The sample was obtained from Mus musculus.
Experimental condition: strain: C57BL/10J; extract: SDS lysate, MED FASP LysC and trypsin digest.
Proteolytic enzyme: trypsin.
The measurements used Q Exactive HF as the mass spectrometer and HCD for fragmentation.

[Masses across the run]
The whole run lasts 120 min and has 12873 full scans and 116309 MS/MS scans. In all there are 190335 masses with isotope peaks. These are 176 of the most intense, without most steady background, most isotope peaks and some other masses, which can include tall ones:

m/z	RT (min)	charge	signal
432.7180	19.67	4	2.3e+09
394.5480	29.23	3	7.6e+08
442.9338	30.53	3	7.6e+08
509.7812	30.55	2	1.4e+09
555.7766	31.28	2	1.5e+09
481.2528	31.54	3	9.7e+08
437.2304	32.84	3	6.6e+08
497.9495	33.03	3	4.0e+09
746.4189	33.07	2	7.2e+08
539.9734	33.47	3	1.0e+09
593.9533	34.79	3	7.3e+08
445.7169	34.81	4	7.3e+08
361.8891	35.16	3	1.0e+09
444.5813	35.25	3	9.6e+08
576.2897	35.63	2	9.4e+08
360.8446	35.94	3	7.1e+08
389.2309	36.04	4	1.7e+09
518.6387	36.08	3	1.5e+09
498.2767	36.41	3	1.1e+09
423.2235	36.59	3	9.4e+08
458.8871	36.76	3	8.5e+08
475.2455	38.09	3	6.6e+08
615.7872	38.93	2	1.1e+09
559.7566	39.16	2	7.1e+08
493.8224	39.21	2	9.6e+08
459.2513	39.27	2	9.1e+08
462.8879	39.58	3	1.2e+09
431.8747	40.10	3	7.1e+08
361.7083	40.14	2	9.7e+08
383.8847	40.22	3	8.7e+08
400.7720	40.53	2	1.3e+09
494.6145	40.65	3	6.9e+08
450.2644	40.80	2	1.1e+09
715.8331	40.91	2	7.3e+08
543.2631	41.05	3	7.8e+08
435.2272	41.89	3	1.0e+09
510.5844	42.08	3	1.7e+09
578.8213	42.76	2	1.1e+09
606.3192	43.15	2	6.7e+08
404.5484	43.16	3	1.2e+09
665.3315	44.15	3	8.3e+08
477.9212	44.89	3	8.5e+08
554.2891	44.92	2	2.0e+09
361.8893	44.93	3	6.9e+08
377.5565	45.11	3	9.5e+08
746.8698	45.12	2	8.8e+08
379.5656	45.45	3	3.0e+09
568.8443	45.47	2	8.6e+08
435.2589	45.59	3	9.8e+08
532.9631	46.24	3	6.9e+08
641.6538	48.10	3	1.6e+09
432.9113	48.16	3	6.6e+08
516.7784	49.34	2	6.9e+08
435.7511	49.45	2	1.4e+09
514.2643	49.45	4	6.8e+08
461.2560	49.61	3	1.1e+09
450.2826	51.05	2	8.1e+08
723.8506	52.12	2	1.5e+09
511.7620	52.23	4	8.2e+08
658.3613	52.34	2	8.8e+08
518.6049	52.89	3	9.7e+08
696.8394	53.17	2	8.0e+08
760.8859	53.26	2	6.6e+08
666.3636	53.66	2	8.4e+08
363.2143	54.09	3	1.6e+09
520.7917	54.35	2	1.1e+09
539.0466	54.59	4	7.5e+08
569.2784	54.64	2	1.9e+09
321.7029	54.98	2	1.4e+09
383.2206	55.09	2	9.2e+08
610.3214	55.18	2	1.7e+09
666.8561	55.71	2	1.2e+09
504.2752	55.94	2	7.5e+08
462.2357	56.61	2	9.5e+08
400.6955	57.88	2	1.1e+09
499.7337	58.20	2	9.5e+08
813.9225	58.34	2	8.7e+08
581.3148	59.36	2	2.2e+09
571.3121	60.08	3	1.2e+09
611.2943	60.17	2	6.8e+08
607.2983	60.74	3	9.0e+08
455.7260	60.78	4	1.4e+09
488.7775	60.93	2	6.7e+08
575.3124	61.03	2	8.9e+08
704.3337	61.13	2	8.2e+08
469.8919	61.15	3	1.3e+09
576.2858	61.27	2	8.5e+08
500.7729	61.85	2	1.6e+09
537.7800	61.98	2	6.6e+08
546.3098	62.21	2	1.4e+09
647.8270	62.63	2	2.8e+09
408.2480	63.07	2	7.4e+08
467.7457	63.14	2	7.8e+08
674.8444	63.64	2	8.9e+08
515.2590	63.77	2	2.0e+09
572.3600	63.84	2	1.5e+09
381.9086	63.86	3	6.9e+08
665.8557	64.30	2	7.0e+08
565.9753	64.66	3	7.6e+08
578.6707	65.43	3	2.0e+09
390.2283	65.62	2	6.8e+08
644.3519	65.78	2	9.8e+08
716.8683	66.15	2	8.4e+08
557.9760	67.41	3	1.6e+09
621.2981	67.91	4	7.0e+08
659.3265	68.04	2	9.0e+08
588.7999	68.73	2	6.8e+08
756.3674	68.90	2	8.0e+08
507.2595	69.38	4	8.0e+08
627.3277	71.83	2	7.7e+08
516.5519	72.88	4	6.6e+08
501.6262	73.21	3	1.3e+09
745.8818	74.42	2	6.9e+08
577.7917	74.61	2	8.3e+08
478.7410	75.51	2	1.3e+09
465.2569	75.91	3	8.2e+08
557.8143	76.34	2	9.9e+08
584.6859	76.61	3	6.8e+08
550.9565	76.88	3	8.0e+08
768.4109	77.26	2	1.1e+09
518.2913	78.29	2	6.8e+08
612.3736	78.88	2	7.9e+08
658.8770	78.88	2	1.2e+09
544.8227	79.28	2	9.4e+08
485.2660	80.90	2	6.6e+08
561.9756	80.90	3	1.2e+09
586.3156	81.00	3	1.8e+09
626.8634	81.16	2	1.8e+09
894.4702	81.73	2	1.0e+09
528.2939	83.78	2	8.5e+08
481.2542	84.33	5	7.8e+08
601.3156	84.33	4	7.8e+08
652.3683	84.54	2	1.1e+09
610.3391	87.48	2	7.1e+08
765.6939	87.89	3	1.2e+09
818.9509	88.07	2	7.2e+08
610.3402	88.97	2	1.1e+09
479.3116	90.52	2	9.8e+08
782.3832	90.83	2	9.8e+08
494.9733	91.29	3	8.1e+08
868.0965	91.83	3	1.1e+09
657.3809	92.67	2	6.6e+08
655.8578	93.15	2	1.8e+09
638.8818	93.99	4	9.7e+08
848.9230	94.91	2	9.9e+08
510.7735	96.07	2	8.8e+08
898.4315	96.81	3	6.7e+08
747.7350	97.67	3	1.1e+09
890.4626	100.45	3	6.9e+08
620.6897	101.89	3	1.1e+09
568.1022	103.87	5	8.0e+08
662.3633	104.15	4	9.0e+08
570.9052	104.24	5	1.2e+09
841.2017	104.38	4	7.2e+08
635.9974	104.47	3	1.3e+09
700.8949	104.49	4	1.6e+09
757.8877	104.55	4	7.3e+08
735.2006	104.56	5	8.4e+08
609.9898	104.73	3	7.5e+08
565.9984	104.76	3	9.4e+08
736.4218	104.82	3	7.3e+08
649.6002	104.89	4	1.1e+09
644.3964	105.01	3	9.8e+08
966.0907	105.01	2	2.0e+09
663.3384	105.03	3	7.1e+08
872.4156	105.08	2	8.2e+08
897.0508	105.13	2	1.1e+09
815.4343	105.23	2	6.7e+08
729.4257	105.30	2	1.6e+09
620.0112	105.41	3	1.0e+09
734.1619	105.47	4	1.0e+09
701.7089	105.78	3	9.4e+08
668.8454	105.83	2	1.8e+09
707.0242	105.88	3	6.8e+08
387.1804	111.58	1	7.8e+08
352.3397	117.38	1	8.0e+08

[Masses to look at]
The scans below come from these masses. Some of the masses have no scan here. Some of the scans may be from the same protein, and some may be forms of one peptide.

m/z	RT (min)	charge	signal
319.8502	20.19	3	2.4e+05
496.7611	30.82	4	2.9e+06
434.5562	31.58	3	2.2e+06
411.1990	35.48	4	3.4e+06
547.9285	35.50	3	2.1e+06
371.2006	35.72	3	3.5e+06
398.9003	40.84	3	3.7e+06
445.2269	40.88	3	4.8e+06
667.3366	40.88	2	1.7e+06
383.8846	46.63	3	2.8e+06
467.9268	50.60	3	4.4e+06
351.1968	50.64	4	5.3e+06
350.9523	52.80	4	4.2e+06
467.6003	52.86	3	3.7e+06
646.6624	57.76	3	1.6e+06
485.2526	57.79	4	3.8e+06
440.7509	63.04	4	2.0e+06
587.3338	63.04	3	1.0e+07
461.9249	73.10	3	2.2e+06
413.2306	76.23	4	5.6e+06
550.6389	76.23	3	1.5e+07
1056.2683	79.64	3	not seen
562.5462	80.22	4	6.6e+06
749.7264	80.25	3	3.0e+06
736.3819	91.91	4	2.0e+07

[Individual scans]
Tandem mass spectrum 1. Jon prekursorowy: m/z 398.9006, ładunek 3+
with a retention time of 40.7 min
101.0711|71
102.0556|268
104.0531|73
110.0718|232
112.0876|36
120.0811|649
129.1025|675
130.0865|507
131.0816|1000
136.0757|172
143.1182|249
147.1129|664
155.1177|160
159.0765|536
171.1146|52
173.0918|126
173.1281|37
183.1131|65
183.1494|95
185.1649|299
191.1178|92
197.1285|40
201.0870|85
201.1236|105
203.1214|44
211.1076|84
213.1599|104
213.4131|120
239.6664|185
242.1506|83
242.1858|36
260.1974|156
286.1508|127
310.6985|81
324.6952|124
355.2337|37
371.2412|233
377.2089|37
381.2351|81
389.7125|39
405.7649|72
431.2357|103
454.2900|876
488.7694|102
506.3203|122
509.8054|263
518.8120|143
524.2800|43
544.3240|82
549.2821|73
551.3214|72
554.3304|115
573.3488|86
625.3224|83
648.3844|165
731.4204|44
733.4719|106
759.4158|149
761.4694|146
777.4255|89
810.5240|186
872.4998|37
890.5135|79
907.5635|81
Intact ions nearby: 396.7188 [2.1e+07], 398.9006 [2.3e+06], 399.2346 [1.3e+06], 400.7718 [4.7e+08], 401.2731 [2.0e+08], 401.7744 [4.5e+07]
Fragment annotation:
y1+ +K: 147.1129
y2+ +L: 260.1974
y7+: 810.5240
y7++: 405.7649
y8++ +P: 454.2900
y9++ +E: 518.8120
y10++ +A: 554.3304
b2+ +SA: 159.0765
y1-H2O+: 129.1025
y1-NH3+: 130.0865
y2-H2O+: 242.1858
y9-H2O++: 509.8054
a2+: 131.0816
AE-CO internal: 173.0918
AE internal: 201.0870
PPRSPL internal: 648.3844
Imm-E: 102.0556
Imm-R-NH3: 112.0876
First choice: SAEPPRSPLLK
Match confidence: 0.99
Source protein: Microtubule-associated serine/threonine-protein kinase 1 (Mast1, Q9R1L5) (or a close relative)

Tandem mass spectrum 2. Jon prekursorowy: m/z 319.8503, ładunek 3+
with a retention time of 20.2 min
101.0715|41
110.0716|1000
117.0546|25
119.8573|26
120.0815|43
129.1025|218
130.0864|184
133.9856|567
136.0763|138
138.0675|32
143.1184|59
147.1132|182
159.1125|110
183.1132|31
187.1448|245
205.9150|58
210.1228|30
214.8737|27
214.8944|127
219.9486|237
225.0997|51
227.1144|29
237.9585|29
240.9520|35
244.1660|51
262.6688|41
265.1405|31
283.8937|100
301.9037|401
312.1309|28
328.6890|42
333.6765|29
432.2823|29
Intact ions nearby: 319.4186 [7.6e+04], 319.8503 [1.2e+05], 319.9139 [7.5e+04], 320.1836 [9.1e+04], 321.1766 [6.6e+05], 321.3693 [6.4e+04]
Fragment annotation: no ion series assigned
First choice: not identified

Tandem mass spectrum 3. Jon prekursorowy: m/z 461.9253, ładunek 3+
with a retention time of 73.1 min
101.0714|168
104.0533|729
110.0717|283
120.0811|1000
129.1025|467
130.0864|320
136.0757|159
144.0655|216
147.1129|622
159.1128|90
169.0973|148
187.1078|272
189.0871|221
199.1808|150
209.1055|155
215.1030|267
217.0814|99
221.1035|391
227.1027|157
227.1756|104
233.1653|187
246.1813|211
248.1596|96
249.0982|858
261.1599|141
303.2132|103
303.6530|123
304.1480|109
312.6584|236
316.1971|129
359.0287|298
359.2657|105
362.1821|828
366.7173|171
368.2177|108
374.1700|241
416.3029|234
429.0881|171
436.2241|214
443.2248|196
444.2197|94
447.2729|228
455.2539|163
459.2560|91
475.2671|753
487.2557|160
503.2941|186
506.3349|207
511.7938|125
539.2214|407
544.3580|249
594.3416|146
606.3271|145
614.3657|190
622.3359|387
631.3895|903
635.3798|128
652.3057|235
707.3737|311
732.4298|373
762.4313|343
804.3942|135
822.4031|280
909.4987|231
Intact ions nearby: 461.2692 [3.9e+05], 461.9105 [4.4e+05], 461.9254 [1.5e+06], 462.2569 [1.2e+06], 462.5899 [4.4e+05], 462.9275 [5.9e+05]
Fragment annotation:
y1+ +K: 147.1129
y2+ +R: 303.2132
y3+ +I: 416.3029
y4+ +Q: 544.3580
y5+ +S: 631.3895
y5++: 316.1971
y6+ +M: 762.4313
y7+ +F: 909.4987
y7++: 455.2539
y8++ +L: 511.7938
b2+ +[-17.0265]-QH: 249.0982
b3+ +L: 362.1821
b4+ +L: 475.2671
b5+ +F: 622.3359
y1-H2O+: 129.1025
y1-NH3+: 130.0864
y5-NH3+: 614.3657
b7-H2O+: 822.4031
a2+: 221.1035
a4+: 447.2729
a5+: 594.3416
LL-CO internal: 199.1808
LL internal: 227.1756
LF-CO internal: 233.1653
LF internal: 261.1599
Imm-Q: 101.0714
Imm-M: 104.0533
Imm-H: 110.0717
Imm-F: 120.0811
First choice: [-17.0265]-QHLLFMSQIRK
Match confidence: 0.99
Source protein: Kinesin light chain 2 (Klc2, O88448)
Likely also present: DTAHNLPEFIVK, charge 3, m/z 461.91; its peaks: b2+ 217.0814, y2+ 246.1813, y3+ 359.2657, y4+ 506.3349, b5+ 539.2214, y5+ 635.3798, b6+ 652.3057, y6+ 732.4298

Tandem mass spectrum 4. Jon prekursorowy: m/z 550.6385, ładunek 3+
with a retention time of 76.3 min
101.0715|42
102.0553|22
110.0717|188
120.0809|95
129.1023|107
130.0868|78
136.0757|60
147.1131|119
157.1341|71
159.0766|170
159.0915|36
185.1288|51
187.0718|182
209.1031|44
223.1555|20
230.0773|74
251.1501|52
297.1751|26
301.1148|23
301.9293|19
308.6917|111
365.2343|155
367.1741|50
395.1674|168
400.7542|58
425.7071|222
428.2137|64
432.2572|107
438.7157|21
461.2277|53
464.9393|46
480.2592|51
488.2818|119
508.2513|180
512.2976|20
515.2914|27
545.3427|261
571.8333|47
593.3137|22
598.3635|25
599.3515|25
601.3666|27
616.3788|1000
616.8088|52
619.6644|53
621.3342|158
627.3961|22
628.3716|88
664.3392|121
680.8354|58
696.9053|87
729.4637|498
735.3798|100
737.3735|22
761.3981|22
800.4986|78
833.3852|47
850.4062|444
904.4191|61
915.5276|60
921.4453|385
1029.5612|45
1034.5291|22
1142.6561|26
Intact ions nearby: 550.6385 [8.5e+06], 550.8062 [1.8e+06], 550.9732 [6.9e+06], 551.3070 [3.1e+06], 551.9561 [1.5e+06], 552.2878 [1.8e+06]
Fragment annotation:
y1+ +K: 147.1131
y3+ +RE: 432.2572
y4+ +I: 545.3427
y5+ +A: 616.3788
y5++: 308.6917
y6+ +L: 729.4637
y6++: 365.2343
y7+ +A: 800.4986
y7++: 400.7542
y8+ +D: 915.5276
y9+ +N: 1029.5612
y9++: 515.2914
y10+ +L: 1142.6561
y10++: 571.8333
y11++ +L: 628.3716
y12++ +H: 696.9053
y12+++: 464.9393
y14+++ +AA: 512.2976
b2+ +DA: 187.0718
b4+ +AH: 395.1674
b5+ +L: 508.2513
b6+ +L: 621.3342
b7+ +N: 735.3798
b8+ +D: 850.4062
b8++: 425.7071
b9+ +A: 921.4453
b9++: 461.2277
b10+ +L: 1034.5291
y1-H2O+: 129.1023
y1-NH3+: 130.0868
y5-H2O+: 598.3635
y5-NH3+: 599.3515
b8-NH3+: 833.3852
b9-NH3+: 904.4191
a2+: 159.0766
a4+: 367.1741
a5+: 480.2592
AL-CO internal: 157.1341
AL internal: 185.1288
AH internal: 209.1031
HL-CO internal: 223.1555
ND internal: 230.0773
HL internal: 251.1501
NDA internal: 301.1148
Imm-E: 102.0553
Imm-H: 110.0717
First choice: DAAHLLNDALAIREK
Match confidence: 0.99
Source protein: Kinesin light chain 2 (Klc2, O88448)

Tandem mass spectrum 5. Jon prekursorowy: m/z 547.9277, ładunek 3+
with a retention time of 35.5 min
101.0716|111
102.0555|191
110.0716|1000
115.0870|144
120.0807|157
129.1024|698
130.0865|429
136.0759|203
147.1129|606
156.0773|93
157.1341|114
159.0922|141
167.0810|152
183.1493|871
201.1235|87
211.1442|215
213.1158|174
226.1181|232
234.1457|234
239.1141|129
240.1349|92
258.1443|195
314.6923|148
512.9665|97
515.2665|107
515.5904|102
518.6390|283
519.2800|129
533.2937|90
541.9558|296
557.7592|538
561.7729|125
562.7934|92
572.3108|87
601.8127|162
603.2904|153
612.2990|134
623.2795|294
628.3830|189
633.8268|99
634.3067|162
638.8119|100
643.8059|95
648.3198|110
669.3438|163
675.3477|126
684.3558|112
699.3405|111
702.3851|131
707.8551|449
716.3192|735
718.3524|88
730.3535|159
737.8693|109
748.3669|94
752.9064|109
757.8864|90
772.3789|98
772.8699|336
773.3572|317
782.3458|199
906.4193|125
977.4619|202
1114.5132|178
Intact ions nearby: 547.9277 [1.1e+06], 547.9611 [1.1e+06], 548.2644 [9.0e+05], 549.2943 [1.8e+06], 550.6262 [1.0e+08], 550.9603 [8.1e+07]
Fragment annotation:
y1+ +K: 147.1129
y2+ +S: 234.1457
y7+: 906.4193
y8+ +A: 977.4619
y9+ +H: 1114.5132
y9++: 557.7592
y10++ +M: 623.2795
y11++ +W: 716.3192
y12++ +I: 772.8699
b2+ +PI: 211.1442
y1-H2O+: 129.1024
y1-NH3+: 130.0865
b6-H2O+: 718.3524
a2+: 183.1493
Imm-E: 102.0555
Imm-H: 110.0716
Imm-W: 159.0922
First choice: PIWMHAEEREESK
Match confidence: 0.99
Source protein: Kinesin light chain 2 (Klc2, O88448)

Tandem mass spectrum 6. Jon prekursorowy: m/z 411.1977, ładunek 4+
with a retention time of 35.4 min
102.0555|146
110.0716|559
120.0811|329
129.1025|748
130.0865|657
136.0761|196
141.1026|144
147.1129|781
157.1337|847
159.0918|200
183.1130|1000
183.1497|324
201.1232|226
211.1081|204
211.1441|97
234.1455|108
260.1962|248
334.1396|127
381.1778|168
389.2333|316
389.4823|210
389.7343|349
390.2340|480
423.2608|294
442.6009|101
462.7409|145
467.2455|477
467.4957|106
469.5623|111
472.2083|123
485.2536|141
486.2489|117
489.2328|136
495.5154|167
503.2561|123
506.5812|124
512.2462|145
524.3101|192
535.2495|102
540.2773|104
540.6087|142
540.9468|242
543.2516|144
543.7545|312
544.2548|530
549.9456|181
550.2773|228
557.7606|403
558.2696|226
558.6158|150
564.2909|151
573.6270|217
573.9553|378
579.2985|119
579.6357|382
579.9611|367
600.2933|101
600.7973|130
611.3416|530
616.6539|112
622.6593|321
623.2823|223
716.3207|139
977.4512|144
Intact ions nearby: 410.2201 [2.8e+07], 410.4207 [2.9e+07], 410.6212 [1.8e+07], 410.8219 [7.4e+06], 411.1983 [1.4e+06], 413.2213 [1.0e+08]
Same neutral mass as scan 5, at another charge and at about the same time. The peaks in common include scan 5's b2+, y1+, y2+, y8+, y9++, y10++ and y11++.
Fragment annotation:
y1+ +K: 147.1129
y2+ +S: 234.1455
y8+: 977.4512
y8++: 489.2328
y9++ +H: 557.7606
y10++ +M: 623.2823
y11++ +W: 716.3207
b2+ +PI: 211.1441
y1-H2O+: 129.1025
y1-NH3+: 130.0865
a2+: 183.1497
Imm-E: 102.0555
Imm-H: 110.0716
Imm-W: 159.0918
First choice: PIWMHAEEREESK
Match confidence: 0.99
Source protein: Kinesin light chain 2 (Klc2, O88448)

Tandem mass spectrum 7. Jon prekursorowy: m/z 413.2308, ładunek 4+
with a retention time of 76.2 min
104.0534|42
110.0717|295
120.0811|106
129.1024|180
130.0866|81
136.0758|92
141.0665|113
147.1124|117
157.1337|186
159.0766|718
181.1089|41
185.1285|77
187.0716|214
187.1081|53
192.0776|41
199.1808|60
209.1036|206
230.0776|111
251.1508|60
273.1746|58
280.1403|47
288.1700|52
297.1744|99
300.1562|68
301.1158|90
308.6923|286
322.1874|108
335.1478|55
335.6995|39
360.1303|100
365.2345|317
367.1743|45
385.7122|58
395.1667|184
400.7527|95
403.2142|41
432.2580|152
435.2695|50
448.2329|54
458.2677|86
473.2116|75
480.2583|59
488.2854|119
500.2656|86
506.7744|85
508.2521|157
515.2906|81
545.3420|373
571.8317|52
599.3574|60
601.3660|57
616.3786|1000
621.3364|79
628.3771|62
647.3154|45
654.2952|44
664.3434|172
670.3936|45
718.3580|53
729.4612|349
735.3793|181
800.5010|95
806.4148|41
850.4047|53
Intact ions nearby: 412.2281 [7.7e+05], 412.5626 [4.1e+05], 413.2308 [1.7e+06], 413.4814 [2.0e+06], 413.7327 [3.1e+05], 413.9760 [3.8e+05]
Same neutral mass as scan 4, in a different charge state and at about the same time. Shared peaks include that scan's y5++, y6+, y6++, y7+, y7++, y9++, y10++ and y11++.
Fragment annotation:
y1+ +K: 147.1124
y3+ +RE: 432.2580
y4+ +I: 545.3420
y4++: 273.1746
y5+ +A: 616.3786
y5++: 308.6923
y6+ +L: 729.4612
y6++: 365.2345
y7+ +A: 800.5010
y7++: 400.7527
y8++ +D: 458.2677
y9++ +N: 515.2906
y10++ +L: 571.8317
y11++ +L: 628.3771
b2+ +DA: 187.0716
b4+ +AH: 395.1667
b5+ +L: 508.2521
b6+ +L: 621.3364
b7+ +N: 735.3793
b8+ +D: 850.4047
y1-H2O+: 129.1024
y1-NH3+: 130.0866
y5-NH3+: 599.3574
y9-NH3++: 506.7744
b7-NH3+: 718.3580
a2+: 159.0766
a4+: 367.1743
a5+: 480.2583
AL-CO internal: 157.1337
AH-CO internal: 181.1089
AL internal: 185.1285
AH internal: 209.1036
ND internal: 230.0776
HL internal: 251.1508
AAH internal: 280.1403
DAL internal: 300.1562
NDA internal: 301.1158
AHL internal: 322.1874
AHLL internal: 435.2695
Imm-H: 110.0717
First choice: DAAHLLNDALAIREK
Match confidence: 0.99
Source protein: Kinesin light chain 2 (Klc2, O88448)

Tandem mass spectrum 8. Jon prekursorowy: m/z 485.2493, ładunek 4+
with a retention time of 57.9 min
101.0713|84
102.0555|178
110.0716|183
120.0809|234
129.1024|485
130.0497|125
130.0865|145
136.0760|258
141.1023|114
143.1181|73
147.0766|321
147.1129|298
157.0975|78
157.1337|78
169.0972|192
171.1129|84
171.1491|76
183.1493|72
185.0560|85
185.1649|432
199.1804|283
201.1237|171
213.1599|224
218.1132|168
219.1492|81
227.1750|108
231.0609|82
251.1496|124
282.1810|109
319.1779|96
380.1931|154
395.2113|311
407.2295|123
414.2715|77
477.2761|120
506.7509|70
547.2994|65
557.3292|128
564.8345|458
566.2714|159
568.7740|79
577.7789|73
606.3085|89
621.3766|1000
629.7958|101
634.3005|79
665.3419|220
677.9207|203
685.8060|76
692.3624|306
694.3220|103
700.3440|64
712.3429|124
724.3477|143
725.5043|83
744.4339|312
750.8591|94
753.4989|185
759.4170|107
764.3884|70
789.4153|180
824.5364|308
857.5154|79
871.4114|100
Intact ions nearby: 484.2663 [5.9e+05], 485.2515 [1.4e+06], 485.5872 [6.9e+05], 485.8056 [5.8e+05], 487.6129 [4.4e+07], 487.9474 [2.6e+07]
Fragment annotation:
y1+ +K: 147.1129
y6+: 764.3884
y10++: 629.7958
y11++ +E: 694.3220
y12++ +I: 750.8591
b2+ +GV: 157.0975
y1-NH3+: 130.0865
y8-NH3++: 506.7509
y11-NH3++: 685.8060
a2+: 129.1024
Imm-Q: 101.0713
Imm-E: 102.0555
Imm-H: 110.0716
First choice: GVPALIENDQHMNCIRK
Match confidence: 0.90
Source protein: Glycogen debranching enzyme (Agl, F8VPN4)
Likely also present: IHEWVPPSTPYK, charge 3, m/z 485.25; its peaks: b2+ 251.1496, b3+ 380.1931, y3+ 407.2295, b4+ 566.2714, b5+ 665.3419, y6+ 692.3624, y7+ 789.4153

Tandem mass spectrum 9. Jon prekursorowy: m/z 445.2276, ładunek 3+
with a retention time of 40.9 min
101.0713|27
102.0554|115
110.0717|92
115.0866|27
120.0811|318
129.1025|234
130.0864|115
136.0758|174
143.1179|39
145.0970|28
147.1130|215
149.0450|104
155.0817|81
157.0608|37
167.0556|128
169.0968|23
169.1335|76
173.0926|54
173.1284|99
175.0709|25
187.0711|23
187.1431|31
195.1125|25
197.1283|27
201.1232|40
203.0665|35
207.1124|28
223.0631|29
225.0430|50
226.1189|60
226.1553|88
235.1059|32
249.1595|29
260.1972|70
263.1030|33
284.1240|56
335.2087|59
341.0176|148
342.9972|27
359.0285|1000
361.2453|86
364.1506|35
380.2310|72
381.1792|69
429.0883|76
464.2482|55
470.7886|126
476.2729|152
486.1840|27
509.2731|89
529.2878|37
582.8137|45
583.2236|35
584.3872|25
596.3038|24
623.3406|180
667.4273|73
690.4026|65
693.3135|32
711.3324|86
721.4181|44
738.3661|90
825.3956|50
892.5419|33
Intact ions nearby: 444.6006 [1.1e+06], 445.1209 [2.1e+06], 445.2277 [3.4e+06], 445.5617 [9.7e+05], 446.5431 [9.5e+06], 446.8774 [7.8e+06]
Fragment annotation:
y1+ +K: 147.1130
y2+ +I: 260.1972
y3+ +T: 361.2453
y4+ +D: 476.2729
y5+ +F: 623.3406
y6+ +D: 738.3661
y7+ +S: 825.3956
b2+ +KP: 226.1553
b4+ +PG: 380.2310
b5+ +E: 509.2731
b6+ +S: 596.3038
b7+ +D: 711.3324
y1-H2O+: 129.1025
y1-NH3+: 130.0864
PGE internal: 284.1240
FDT internal: 364.1506
PPGE internal: 381.1792
PGESD internal: 486.1840
Imm-E: 102.0554
Imm-F: 120.0811
First choice: KPPGESDFDTIK
Match confidence: 0.99
Source protein: Microtubule-associated serine/threonine-protein kinase 1 (Mast1, Q9R1L5)

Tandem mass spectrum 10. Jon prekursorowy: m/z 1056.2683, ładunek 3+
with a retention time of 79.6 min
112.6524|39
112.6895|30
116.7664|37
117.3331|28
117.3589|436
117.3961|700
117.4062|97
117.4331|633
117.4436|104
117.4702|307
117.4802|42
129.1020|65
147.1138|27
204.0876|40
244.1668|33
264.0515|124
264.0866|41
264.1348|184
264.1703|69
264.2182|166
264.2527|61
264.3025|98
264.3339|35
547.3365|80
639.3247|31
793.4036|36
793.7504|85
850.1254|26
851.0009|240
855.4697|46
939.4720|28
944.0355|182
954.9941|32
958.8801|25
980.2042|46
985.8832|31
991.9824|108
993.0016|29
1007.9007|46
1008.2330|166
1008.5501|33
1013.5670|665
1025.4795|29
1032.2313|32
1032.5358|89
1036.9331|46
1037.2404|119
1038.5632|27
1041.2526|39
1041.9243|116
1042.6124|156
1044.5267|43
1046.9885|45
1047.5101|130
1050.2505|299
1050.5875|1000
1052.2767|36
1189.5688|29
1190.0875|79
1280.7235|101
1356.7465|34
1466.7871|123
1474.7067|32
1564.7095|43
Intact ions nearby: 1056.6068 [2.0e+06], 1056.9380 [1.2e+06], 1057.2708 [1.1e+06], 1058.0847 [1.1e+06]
Fragment annotation: no ion series assigned
First choice: unassigned

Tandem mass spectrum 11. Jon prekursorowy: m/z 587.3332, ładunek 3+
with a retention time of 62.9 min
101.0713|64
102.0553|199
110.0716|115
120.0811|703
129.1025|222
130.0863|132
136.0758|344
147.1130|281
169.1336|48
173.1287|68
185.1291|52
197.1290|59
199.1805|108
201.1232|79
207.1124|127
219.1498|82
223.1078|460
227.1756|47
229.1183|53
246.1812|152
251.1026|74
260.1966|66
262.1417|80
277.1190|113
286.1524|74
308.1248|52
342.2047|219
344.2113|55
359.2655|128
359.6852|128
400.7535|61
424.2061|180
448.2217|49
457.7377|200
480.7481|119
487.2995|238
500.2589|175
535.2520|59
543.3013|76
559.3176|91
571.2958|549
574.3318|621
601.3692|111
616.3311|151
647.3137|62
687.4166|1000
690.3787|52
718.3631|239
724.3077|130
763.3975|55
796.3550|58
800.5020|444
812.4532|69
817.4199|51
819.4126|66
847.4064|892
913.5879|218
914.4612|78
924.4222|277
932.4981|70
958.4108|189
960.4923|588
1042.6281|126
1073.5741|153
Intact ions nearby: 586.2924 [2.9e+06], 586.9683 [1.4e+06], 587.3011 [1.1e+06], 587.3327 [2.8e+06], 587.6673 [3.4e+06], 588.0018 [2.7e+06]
Fragment annotation:
y1+ +K: 147.1130
y4+ +PRS: 487.2995
y5+ +S: 574.3318
y6+ +L: 687.4166
y6++: 344.2113
y7+ +I: 800.5020
y7++: 400.7535
y8+ +L: 913.5879
y9+ +E: 1042.6281
b5+: 500.2589
b6+ +A: 571.2958
b6++: 286.1524
b7+ +F: 718.3631
b7++: 359.6852
b8+ +E: 847.4064
b8++: 424.2061
b9+ +L: 960.4923
b9++: 480.7481
b10+ +I: 1073.5741
y1-H2O+: 129.1025
y1-NH3+: 130.0863
a6+: 543.3013
a8+: 819.4126
a9+: 932.4981
LS-CO internal: 173.1287
LI-CO internal: 199.1805
LS internal: 201.1232
LI internal: 227.1756
FE internal: 277.1190
Imm-Q: 101.0713
Imm-E: 102.0553
Imm-F: 120.0811
First choice: RASGQAFELILSPRSK
Match confidence: 0.99
Source protein: Stathmin (Stmn1, P54227)

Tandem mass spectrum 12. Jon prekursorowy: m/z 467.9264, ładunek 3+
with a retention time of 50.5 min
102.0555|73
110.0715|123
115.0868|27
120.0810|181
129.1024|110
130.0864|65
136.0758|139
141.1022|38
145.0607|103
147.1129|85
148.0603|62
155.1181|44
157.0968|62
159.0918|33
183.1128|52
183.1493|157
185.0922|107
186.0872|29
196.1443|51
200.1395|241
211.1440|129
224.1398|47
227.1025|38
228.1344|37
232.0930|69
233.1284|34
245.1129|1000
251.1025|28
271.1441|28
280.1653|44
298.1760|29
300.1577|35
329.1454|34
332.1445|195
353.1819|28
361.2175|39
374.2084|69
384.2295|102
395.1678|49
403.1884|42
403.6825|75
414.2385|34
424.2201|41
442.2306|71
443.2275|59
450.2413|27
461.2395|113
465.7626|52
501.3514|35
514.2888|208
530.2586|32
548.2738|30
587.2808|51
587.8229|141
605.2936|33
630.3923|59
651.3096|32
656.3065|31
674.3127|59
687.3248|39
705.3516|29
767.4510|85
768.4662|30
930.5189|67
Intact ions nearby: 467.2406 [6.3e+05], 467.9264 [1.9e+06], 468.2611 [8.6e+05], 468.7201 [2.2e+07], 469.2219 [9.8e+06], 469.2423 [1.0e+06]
Fragment annotation:
y1+ +K: 147.1129
y4+ +VRV: 501.3514
y5+ +E: 630.3923
y6+ +H: 767.4510
y6++: 384.2295
y7+ +Y: 930.5189
y7++: 465.7626
y8++ +P: 514.2888
y9++ +F: 587.8229
b2+ +NI: 228.1344
y1-H2O+: 129.1024
y1-NH3+: 130.0864
a2+: 200.1395
Imm-E: 102.0555
Imm-H: 110.0715
Imm-F: 120.0810
Imm-Y: 136.0758
First choice: NIFPYHEVRVK
Match confidence: 0.99
Source protein: Glycogen debranching enzyme (Agl, F8VPN4)

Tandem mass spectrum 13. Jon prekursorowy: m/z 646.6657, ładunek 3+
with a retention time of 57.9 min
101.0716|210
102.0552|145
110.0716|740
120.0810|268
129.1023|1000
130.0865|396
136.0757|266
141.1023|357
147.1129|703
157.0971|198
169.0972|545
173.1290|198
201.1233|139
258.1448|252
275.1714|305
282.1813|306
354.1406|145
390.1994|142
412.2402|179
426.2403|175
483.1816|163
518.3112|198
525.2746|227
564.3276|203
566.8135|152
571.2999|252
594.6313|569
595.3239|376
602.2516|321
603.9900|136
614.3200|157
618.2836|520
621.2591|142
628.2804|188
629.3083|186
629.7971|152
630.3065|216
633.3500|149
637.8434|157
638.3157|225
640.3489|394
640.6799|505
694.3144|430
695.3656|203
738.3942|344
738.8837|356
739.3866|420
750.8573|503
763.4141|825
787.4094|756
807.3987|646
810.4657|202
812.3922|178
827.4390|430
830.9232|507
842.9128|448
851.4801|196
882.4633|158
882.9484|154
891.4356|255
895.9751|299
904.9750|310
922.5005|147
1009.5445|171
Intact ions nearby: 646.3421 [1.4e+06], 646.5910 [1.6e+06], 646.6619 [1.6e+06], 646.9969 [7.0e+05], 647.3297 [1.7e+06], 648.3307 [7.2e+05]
The same neutral mass as scan 8, in a different charge state and at about the same time. Recurring here: that scan's b2+, y1+, y10++, y11++ and y12++.
Fragment annotation:
y1+ +K: 147.1129
y5+: 633.3500
y10++: 629.7971
y11++ +E: 694.3144
y12++ +I: 750.8573
y13++ +L: 807.3987
y14++ +A: 842.9128
y15++ +P: 891.4356
y15+++: 594.6313
b2+ +GV: 157.0971
y1-NH3+: 130.0865
a2+: 129.1023
PAL internal: 282.1813
Imm-Q: 101.0716
Imm-E: 102.0552
Imm-H: 110.0716
First choice: GVPALIENDQHMNCIRK
Match confidence: 0.99
Source protein: Glycogen debranching enzyme (Agl, F8VPN4)

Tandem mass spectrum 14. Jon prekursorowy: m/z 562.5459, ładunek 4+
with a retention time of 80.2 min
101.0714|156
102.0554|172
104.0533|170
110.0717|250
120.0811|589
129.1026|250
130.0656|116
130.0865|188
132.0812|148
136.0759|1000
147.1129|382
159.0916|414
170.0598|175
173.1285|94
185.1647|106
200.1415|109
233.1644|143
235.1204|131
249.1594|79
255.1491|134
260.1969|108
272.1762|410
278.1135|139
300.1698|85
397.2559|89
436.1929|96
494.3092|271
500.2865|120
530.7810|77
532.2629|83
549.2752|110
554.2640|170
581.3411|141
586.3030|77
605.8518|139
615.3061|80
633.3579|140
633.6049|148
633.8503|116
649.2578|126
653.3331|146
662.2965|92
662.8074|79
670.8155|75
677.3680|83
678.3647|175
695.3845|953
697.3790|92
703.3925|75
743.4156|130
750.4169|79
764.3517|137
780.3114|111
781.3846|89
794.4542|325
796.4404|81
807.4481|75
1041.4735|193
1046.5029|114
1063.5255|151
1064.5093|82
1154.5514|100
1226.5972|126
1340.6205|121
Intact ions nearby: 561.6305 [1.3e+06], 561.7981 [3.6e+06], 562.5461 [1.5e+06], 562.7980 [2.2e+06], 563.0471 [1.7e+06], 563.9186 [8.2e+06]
Fragment annotation:
y1+ +K: 147.1129
y2+ +L: 260.1969
y3+ +H: 397.2559
y4+ +P: 494.3092
y5+ +S: 581.3411
y6+ +N: 695.3845
y7+ +V: 794.4542
b2+ +WI: 300.1698
b9+: 1063.5255
b9++: 532.2629
b10+ +Y: 1226.5972
b11+ +N: 1340.6205
b11++: 670.8155
y1-H2O+: 129.1026
y1-NH3+: 130.0865
y6-H2O+: 677.3680
y6-NH3+: 678.3647
b11-NH3++: 662.2965
a2+: 272.1762
HP internal: 235.1204
YN internal: 278.1135
NSPH internal: 436.1929
Imm-E: 102.0554
Imm-H: 110.0717
Imm-Y: 136.0759
Imm-W: 159.0916
First choice: WILEHPESAYNLVNSPHLK
Match confidence: 0.99
Source protein: Glycogen debranching enzyme (Agl, F8VPN4)

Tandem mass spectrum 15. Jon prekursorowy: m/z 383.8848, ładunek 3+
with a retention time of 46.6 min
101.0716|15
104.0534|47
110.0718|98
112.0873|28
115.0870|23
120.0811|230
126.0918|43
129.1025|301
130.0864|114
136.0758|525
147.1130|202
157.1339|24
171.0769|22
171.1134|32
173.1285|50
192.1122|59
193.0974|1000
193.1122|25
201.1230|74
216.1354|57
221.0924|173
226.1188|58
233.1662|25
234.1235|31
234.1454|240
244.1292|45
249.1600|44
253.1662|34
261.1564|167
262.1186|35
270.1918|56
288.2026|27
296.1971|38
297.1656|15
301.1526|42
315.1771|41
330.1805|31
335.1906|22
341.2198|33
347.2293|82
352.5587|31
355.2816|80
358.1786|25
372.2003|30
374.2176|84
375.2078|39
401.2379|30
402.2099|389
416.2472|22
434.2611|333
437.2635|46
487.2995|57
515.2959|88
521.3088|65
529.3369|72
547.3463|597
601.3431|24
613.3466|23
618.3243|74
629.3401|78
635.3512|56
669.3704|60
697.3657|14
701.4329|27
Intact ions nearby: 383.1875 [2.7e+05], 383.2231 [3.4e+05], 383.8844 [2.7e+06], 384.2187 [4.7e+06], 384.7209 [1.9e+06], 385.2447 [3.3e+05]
Fragment annotation:
y1+ +K: 147.1130
y2+ +N: 261.1564
y4+ +FL: 521.3088
y5+ +N: 635.3512
b3+ +RAS: 315.1771
b4+ +S: 402.2099
b5+ +L: 515.2959
b6+ +N: 629.3401
y1-H2O+: 129.1025
y1-NH3+: 130.0864
y2-NH3+: 244.1292
y5-NH3+: 618.3243
b3-H2O+: 297.1656
b4-NH3++: 193.0974
a4+: 374.2176
a5+: 487.2995
a6+: 601.3431
Imm-R-NH3: 112.0873
Imm-F: 120.0811
First choice: RASSLNFLNK
Match confidence: 0.99
Source protein: Kinesin light chain 2 (Klc2, O88448)

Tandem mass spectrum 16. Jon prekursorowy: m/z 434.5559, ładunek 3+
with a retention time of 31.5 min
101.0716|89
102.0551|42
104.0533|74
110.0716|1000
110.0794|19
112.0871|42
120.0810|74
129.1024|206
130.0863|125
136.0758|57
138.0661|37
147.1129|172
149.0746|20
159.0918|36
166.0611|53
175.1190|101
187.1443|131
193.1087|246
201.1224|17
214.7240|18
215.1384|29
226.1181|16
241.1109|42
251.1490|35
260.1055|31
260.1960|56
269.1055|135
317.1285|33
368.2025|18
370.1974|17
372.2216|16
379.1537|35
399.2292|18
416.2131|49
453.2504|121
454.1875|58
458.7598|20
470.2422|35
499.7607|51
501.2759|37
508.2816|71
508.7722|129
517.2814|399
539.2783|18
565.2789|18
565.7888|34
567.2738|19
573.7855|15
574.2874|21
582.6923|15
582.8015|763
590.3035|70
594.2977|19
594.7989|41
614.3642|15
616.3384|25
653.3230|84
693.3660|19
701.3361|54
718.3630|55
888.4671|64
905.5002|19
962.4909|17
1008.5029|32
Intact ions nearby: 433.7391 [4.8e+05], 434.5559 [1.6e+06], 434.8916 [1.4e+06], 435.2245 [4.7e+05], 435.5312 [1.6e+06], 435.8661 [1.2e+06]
Fragment annotation:
y1+ +R: 175.1190
y5++: 368.2025
y7+ +GI: 905.5002
y7++: 453.2504
y8++ +Q: 517.2814
y9++ +M: 582.8015
b2+ +HM: 269.1055
b4+ +QG: 454.1875
b5+ +I: 567.2738
b8++ +QFR: 499.7607
y4-NH3+: 590.3035
y5-NH3+: 718.3630
y7-NH3+: 888.4671
y8-H2O++: 508.2816
y8-NH3++: 508.7722
y9-H2O++: 573.7855
y9-NH3++: 574.2874
b3-H2O+: 379.1537
a2+: 241.1109
a5+: 539.2783
MQ internal: 260.1055
MQG internal: 317.1285
Imm-Q: 101.0716
Imm-E: 102.0551
Imm-M: 104.0533
Imm-H: 110.0716
Imm-R-NH3: 112.0871
Imm-F: 120.0810
First choice: HMQGIQFRER
Match confidence: 0.99
Source protein: Glycogen debranching enzyme (Agl, F8VPN4)

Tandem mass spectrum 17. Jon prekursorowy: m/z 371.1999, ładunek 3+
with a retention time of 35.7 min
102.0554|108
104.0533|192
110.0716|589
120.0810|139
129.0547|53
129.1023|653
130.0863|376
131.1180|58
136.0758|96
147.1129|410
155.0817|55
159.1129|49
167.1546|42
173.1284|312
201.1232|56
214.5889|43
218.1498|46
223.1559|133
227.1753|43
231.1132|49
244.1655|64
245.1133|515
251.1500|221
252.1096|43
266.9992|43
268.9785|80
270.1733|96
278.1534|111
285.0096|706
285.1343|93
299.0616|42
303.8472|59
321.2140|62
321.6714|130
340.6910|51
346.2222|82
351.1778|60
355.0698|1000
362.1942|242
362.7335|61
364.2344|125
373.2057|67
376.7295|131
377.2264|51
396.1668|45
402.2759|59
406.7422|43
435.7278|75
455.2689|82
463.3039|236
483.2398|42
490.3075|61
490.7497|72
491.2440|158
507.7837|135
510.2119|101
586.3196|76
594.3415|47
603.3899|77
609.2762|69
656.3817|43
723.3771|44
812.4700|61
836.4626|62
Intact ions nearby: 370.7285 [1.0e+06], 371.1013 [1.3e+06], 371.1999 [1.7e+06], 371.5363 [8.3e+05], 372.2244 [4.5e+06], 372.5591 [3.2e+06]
Fragment annotation: no ion series assigned
First choice: unidentified

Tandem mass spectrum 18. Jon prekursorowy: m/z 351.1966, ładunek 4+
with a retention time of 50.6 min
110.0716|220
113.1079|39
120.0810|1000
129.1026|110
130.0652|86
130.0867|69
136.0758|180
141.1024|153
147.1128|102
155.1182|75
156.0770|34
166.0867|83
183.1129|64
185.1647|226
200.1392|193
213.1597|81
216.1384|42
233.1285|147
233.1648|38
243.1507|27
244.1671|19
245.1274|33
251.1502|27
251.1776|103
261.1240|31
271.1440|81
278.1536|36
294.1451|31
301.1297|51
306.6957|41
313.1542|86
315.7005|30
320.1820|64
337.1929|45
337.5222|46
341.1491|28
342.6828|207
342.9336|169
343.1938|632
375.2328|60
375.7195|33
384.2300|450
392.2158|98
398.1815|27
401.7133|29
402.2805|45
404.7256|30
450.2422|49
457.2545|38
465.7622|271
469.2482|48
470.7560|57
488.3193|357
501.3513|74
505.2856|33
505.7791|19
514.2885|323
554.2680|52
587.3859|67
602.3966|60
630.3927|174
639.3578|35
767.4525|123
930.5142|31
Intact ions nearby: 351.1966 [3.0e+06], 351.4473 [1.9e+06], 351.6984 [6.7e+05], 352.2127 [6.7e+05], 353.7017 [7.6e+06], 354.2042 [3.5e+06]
Same neutral mass as scan 12, at another charge and at about the same time. The peaks in common include that scan's y1+, y4+, y5+, y6+, y6++, y7+, y7++ and y8++.
Fragment annotation:
y1+ +K: 147.1128
y3+ +RV: 402.2805
y4+ +V: 501.3513
y4++: 251.1776
y5+ +E: 630.3927
y5++: 315.7005
y6+ +H: 767.4525
y6++: 384.2300
y7+ +Y: 930.5142
y7++: 465.7622
y8++ +P: 514.2885
y8+++: 343.1938
y9+++ +F: 392.2158
y1-H2O+: 129.1026
y1-NH3+: 130.0867
y5-H2O++: 306.6957
y6-NH3++: 375.7195
y8-H2O++: 505.2856
y8-NH3++: 505.7791
a2+: 200.1392
PY-CO internal: 233.1285
FP internal: 245.1274
PY internal: 261.1240
YH internal: 301.1297
PYH internal: 398.1815
Imm-H: 110.0716
Imm-F: 120.0810
Imm-Y: 136.0758
First choice: NIFPYHEVRVK
Match confidence: 0.99
Source protein: Glycogen debranching enzyme (Agl, F8VPN4)

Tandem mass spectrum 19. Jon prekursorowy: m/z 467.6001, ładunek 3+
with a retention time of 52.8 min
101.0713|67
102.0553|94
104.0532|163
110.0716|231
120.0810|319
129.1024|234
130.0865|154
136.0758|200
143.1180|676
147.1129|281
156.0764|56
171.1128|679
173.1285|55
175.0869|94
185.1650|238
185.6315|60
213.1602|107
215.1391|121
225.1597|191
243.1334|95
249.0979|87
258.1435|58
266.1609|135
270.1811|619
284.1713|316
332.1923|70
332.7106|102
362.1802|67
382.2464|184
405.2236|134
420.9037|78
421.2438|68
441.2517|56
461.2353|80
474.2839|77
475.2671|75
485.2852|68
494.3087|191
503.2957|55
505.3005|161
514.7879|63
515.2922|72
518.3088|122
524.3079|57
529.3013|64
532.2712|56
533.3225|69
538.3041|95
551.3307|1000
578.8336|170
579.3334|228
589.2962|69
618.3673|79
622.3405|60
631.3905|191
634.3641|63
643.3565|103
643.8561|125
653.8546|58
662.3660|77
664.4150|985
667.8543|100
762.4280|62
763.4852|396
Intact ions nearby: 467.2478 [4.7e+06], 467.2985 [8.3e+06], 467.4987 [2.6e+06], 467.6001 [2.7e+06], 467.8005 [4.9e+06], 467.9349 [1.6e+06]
Relative to scan 3, the neutral mass is about 17.02 Da heavier. The peaks in common include scan 3's y1+, y5+ and y6+.
Fragment annotation:
y1+ +K: 147.1129
y5+: 631.3905
y6+ +M: 762.4280
y1-H2O+: 129.1024
y1-NH3+: 130.0865
b2-NH3+: 249.0979
b3-NH3+: 362.1802
b4-H2O+: 474.2839
b4-NH3+: 475.2671
b5-NH3+: 622.3405
a1+: 101.0713
Imm-M: 104.0532
Imm-H: 110.0716
Imm-F: 120.0810
First choice: QHLLFMSQIRK
Match confidence: 0.90
Source protein: Kinesin light chain 2 (Klc2, O88448)

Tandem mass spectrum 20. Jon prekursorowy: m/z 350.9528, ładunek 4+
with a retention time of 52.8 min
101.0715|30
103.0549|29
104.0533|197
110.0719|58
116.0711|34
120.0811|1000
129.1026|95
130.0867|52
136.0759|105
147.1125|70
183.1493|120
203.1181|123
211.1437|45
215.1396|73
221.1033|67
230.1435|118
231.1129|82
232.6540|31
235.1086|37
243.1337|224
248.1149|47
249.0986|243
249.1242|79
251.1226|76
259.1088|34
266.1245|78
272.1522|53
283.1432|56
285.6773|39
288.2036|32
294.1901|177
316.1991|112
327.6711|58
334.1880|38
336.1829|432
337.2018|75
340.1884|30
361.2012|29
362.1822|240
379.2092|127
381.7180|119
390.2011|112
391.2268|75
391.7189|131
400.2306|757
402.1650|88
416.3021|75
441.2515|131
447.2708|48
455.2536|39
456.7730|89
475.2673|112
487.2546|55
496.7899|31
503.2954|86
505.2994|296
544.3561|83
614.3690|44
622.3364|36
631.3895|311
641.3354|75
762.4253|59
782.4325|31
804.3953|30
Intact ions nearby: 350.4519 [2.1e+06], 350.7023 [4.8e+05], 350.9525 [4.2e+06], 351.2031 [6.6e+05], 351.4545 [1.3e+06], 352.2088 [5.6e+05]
Same neutral mass as scan 19, in a different charge state and at about the same time. Shared peaks include scan 19's y1+, y5+ and y6+.
Fragment annotation:
y1+ +K: 147.1125
y3+ +IR: 416.3021
y4+ +Q: 544.3561
y5+ +S: 631.3895
y5++: 316.1991
y6+ +M: 762.4253
y6++: 381.7180
y7++ +F: 455.2536
b2+ +QH: 266.1245
b3+ +L: 379.2092
y1-H2O+: 129.1026
y1-NH3+: 130.0867
y5-NH3+: 614.3690
b2-H2O+: 248.1149
b2-NH3+: 249.0986
b3-H2O+: 361.2012
b3-NH3+: 362.1822
b4-NH3+: 475.2673
b5-NH3+: 622.3364
a1+: 101.0715
Imm-M: 104.0533
Imm-H: 110.0719
Imm-F: 120.0811
First choice: QHLLFMSQIRK
Match confidence: 0.99
Source protein: Kinesin light chain 2 (Klc2, O88448)

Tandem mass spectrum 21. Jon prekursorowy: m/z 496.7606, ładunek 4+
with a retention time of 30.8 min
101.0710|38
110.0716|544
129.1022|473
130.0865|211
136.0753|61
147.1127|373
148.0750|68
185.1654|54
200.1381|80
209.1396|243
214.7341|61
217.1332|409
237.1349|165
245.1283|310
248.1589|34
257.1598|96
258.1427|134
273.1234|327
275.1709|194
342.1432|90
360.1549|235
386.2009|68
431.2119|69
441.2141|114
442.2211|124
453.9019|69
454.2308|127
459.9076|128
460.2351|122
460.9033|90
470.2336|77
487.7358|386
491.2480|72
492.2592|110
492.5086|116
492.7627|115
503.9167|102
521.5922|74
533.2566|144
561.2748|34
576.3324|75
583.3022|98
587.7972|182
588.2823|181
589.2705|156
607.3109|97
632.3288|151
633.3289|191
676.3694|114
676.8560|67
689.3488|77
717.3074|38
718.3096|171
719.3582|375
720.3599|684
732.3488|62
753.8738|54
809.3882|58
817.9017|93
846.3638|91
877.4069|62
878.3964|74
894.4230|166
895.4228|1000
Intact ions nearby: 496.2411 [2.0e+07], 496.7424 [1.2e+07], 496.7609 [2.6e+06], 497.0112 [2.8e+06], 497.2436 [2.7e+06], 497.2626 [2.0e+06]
Fragment annotation:
y1+ +K: 147.1127
y2+ +T: 248.1589
y6+: 576.3324
y14++: 689.3488
y14+++: 459.9076
y15++ +E: 753.8738
y16++ +Q: 817.9017
y17+++ +I: 583.3022
b2+ +HV: 237.1349
b5+ +IQE: 607.3109
b11++: 587.7972
b13+++ +PH: 470.2336
b14+++ +T: 503.9167
y1-H2O+: 129.1022
y1-NH3+: 130.0865
y10-NH3++: 454.2308
y13-NH3++: 632.3288
y16-NH3++: 809.3882
a2+: 209.1396
p-H2O++++: 492.2592
p-NH3++++: 492.5086
VGT internal: 258.1427
Imm-Q: 101.0710
Imm-H: 110.0716
p-NH3++++ isotope: 492.7627
First choice: HVIQEPRPCGGPHTAVGTK
Match confidence: 0.99
Source protein: Dolichyldiphosphatase 1 (Dolpp1, Q9JMF7)

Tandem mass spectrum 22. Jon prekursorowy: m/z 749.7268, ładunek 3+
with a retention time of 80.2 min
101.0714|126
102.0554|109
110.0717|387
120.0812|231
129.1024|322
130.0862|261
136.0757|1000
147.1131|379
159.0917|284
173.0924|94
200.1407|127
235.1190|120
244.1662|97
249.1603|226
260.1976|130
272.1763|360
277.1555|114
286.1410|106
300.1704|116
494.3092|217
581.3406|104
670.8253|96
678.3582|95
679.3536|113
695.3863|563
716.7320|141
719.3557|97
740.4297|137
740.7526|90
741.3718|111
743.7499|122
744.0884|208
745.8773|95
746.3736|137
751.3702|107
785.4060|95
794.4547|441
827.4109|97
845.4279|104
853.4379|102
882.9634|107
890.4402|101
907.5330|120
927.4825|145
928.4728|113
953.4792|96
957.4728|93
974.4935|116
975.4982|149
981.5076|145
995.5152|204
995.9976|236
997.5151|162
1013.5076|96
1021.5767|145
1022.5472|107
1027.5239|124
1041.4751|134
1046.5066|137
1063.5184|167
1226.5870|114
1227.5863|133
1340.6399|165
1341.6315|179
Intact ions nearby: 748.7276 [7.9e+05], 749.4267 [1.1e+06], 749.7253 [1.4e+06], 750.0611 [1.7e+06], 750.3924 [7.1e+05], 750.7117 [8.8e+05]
Same neutral mass as scan 14, at another charge and at about the same time. Shared peaks include that scan's b11+, b11++, y1+, y2+, y4+, y5+, y6+ and y7+.
Fragment annotation:
y1+ +K: 147.1131
y2+ +L: 260.1976
y4+ +PH: 494.3092
y5+ +S: 581.3406
y6+ +N: 695.3863
y7+ +V: 794.4547
y8+ +L: 907.5330
y9+ +N: 1021.5767
y15++: 853.4379
y17++ +LE: 974.4935
b2+ +WI: 300.1704
b5+ +LEH: 679.3536
b9+: 1063.5184
b10+ +Y: 1226.5870
b11+ +N: 1340.6399
b11++: 670.8253
y1-H2O+: 129.1024
y1-NH3+: 130.0862
y6-NH3+: 678.3582
a2+: 272.1763
HP internal: 235.1190
Imm-E: 102.0554
Imm-H: 110.0717
Imm-Y: 136.0757
Imm-W: 159.0917
b10+ isotope: 1227.5863
First choice: WILEHPESAYNLVNSPHLK
Match confidence: 0.99
Source protein: Glycogen debranching enzyme (Agl, F8VPN4)

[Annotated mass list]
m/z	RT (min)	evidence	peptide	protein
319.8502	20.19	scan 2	unassigned	-
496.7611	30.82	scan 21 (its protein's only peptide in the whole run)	HVIQEPRPCGGPHTAVGTK	Dolpp1 (rests on one peptide)
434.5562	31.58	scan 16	HMQGIQFRER	Agl
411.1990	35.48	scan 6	PIWMHAEEREESK	Klc2
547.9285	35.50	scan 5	PIWMHAEEREESK	Klc2
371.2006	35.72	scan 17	unassigned	-
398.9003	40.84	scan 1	SAEPPRSPLLK	Mast1 (or a close relative)
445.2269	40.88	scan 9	KPPGESDFDTIK	Mast1
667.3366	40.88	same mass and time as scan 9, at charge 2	KPPGESDFDTIK	Mast1
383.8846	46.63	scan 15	RASSLNFLNK	Klc2
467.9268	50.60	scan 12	NIFPYHEVRVK	Agl
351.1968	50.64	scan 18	NIFPYHEVRVK	Agl
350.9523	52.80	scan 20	QHLLFMSQIRK	Klc2
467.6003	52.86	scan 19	QHLLFMSQIRK	Klc2
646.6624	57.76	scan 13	GVPALIENDQHMNCIRK	Agl
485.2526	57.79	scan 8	GVPALIENDQHMNCIRK	Agl
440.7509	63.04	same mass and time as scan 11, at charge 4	RASGQAFELILSPRSK	Stmn1
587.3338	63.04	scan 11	RASGQAFELILSPRSK	Stmn1
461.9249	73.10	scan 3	[-17.0265]-QHLLFMSQIRK	Klc2
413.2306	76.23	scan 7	DAAHLLNDALAIREK	Klc2
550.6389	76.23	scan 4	DAAHLLNDALAIREK	Klc2
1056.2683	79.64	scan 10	unassigned	-
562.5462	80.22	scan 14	WILEHPESAYNLVNSPHLK	Agl
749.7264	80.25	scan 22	WILEHPESAYNLVNSPHLK	Agl
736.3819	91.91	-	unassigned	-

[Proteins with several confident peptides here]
- Scans 1 and 9: 2 peptides of Microtubule-associated serine/threonine-protein kinase 1 (Mast1, Q9R1L5). These scans cover residues 369-380 and 1254-1264 of its 1570 residues. 1 of the peptides could also come from a close relative.
- Scans 3, 4, 5, 6, 7, 15, 19 and 20: 4 peptides of Kinesin light chain 2 (Klc2, O88448). These scans cover residues 135-145, 257-271, 409-421 and 572-581 of its 599 residues.
- Scans 8, 12, 13, 14, 16, 18 and 22: 4 peptides of Glycogen debranching enzyme (Agl, F8VPN4). These scans cover residues 227-245, 270-286, 1211-1220 and 1304-1314 of its 1532 residues.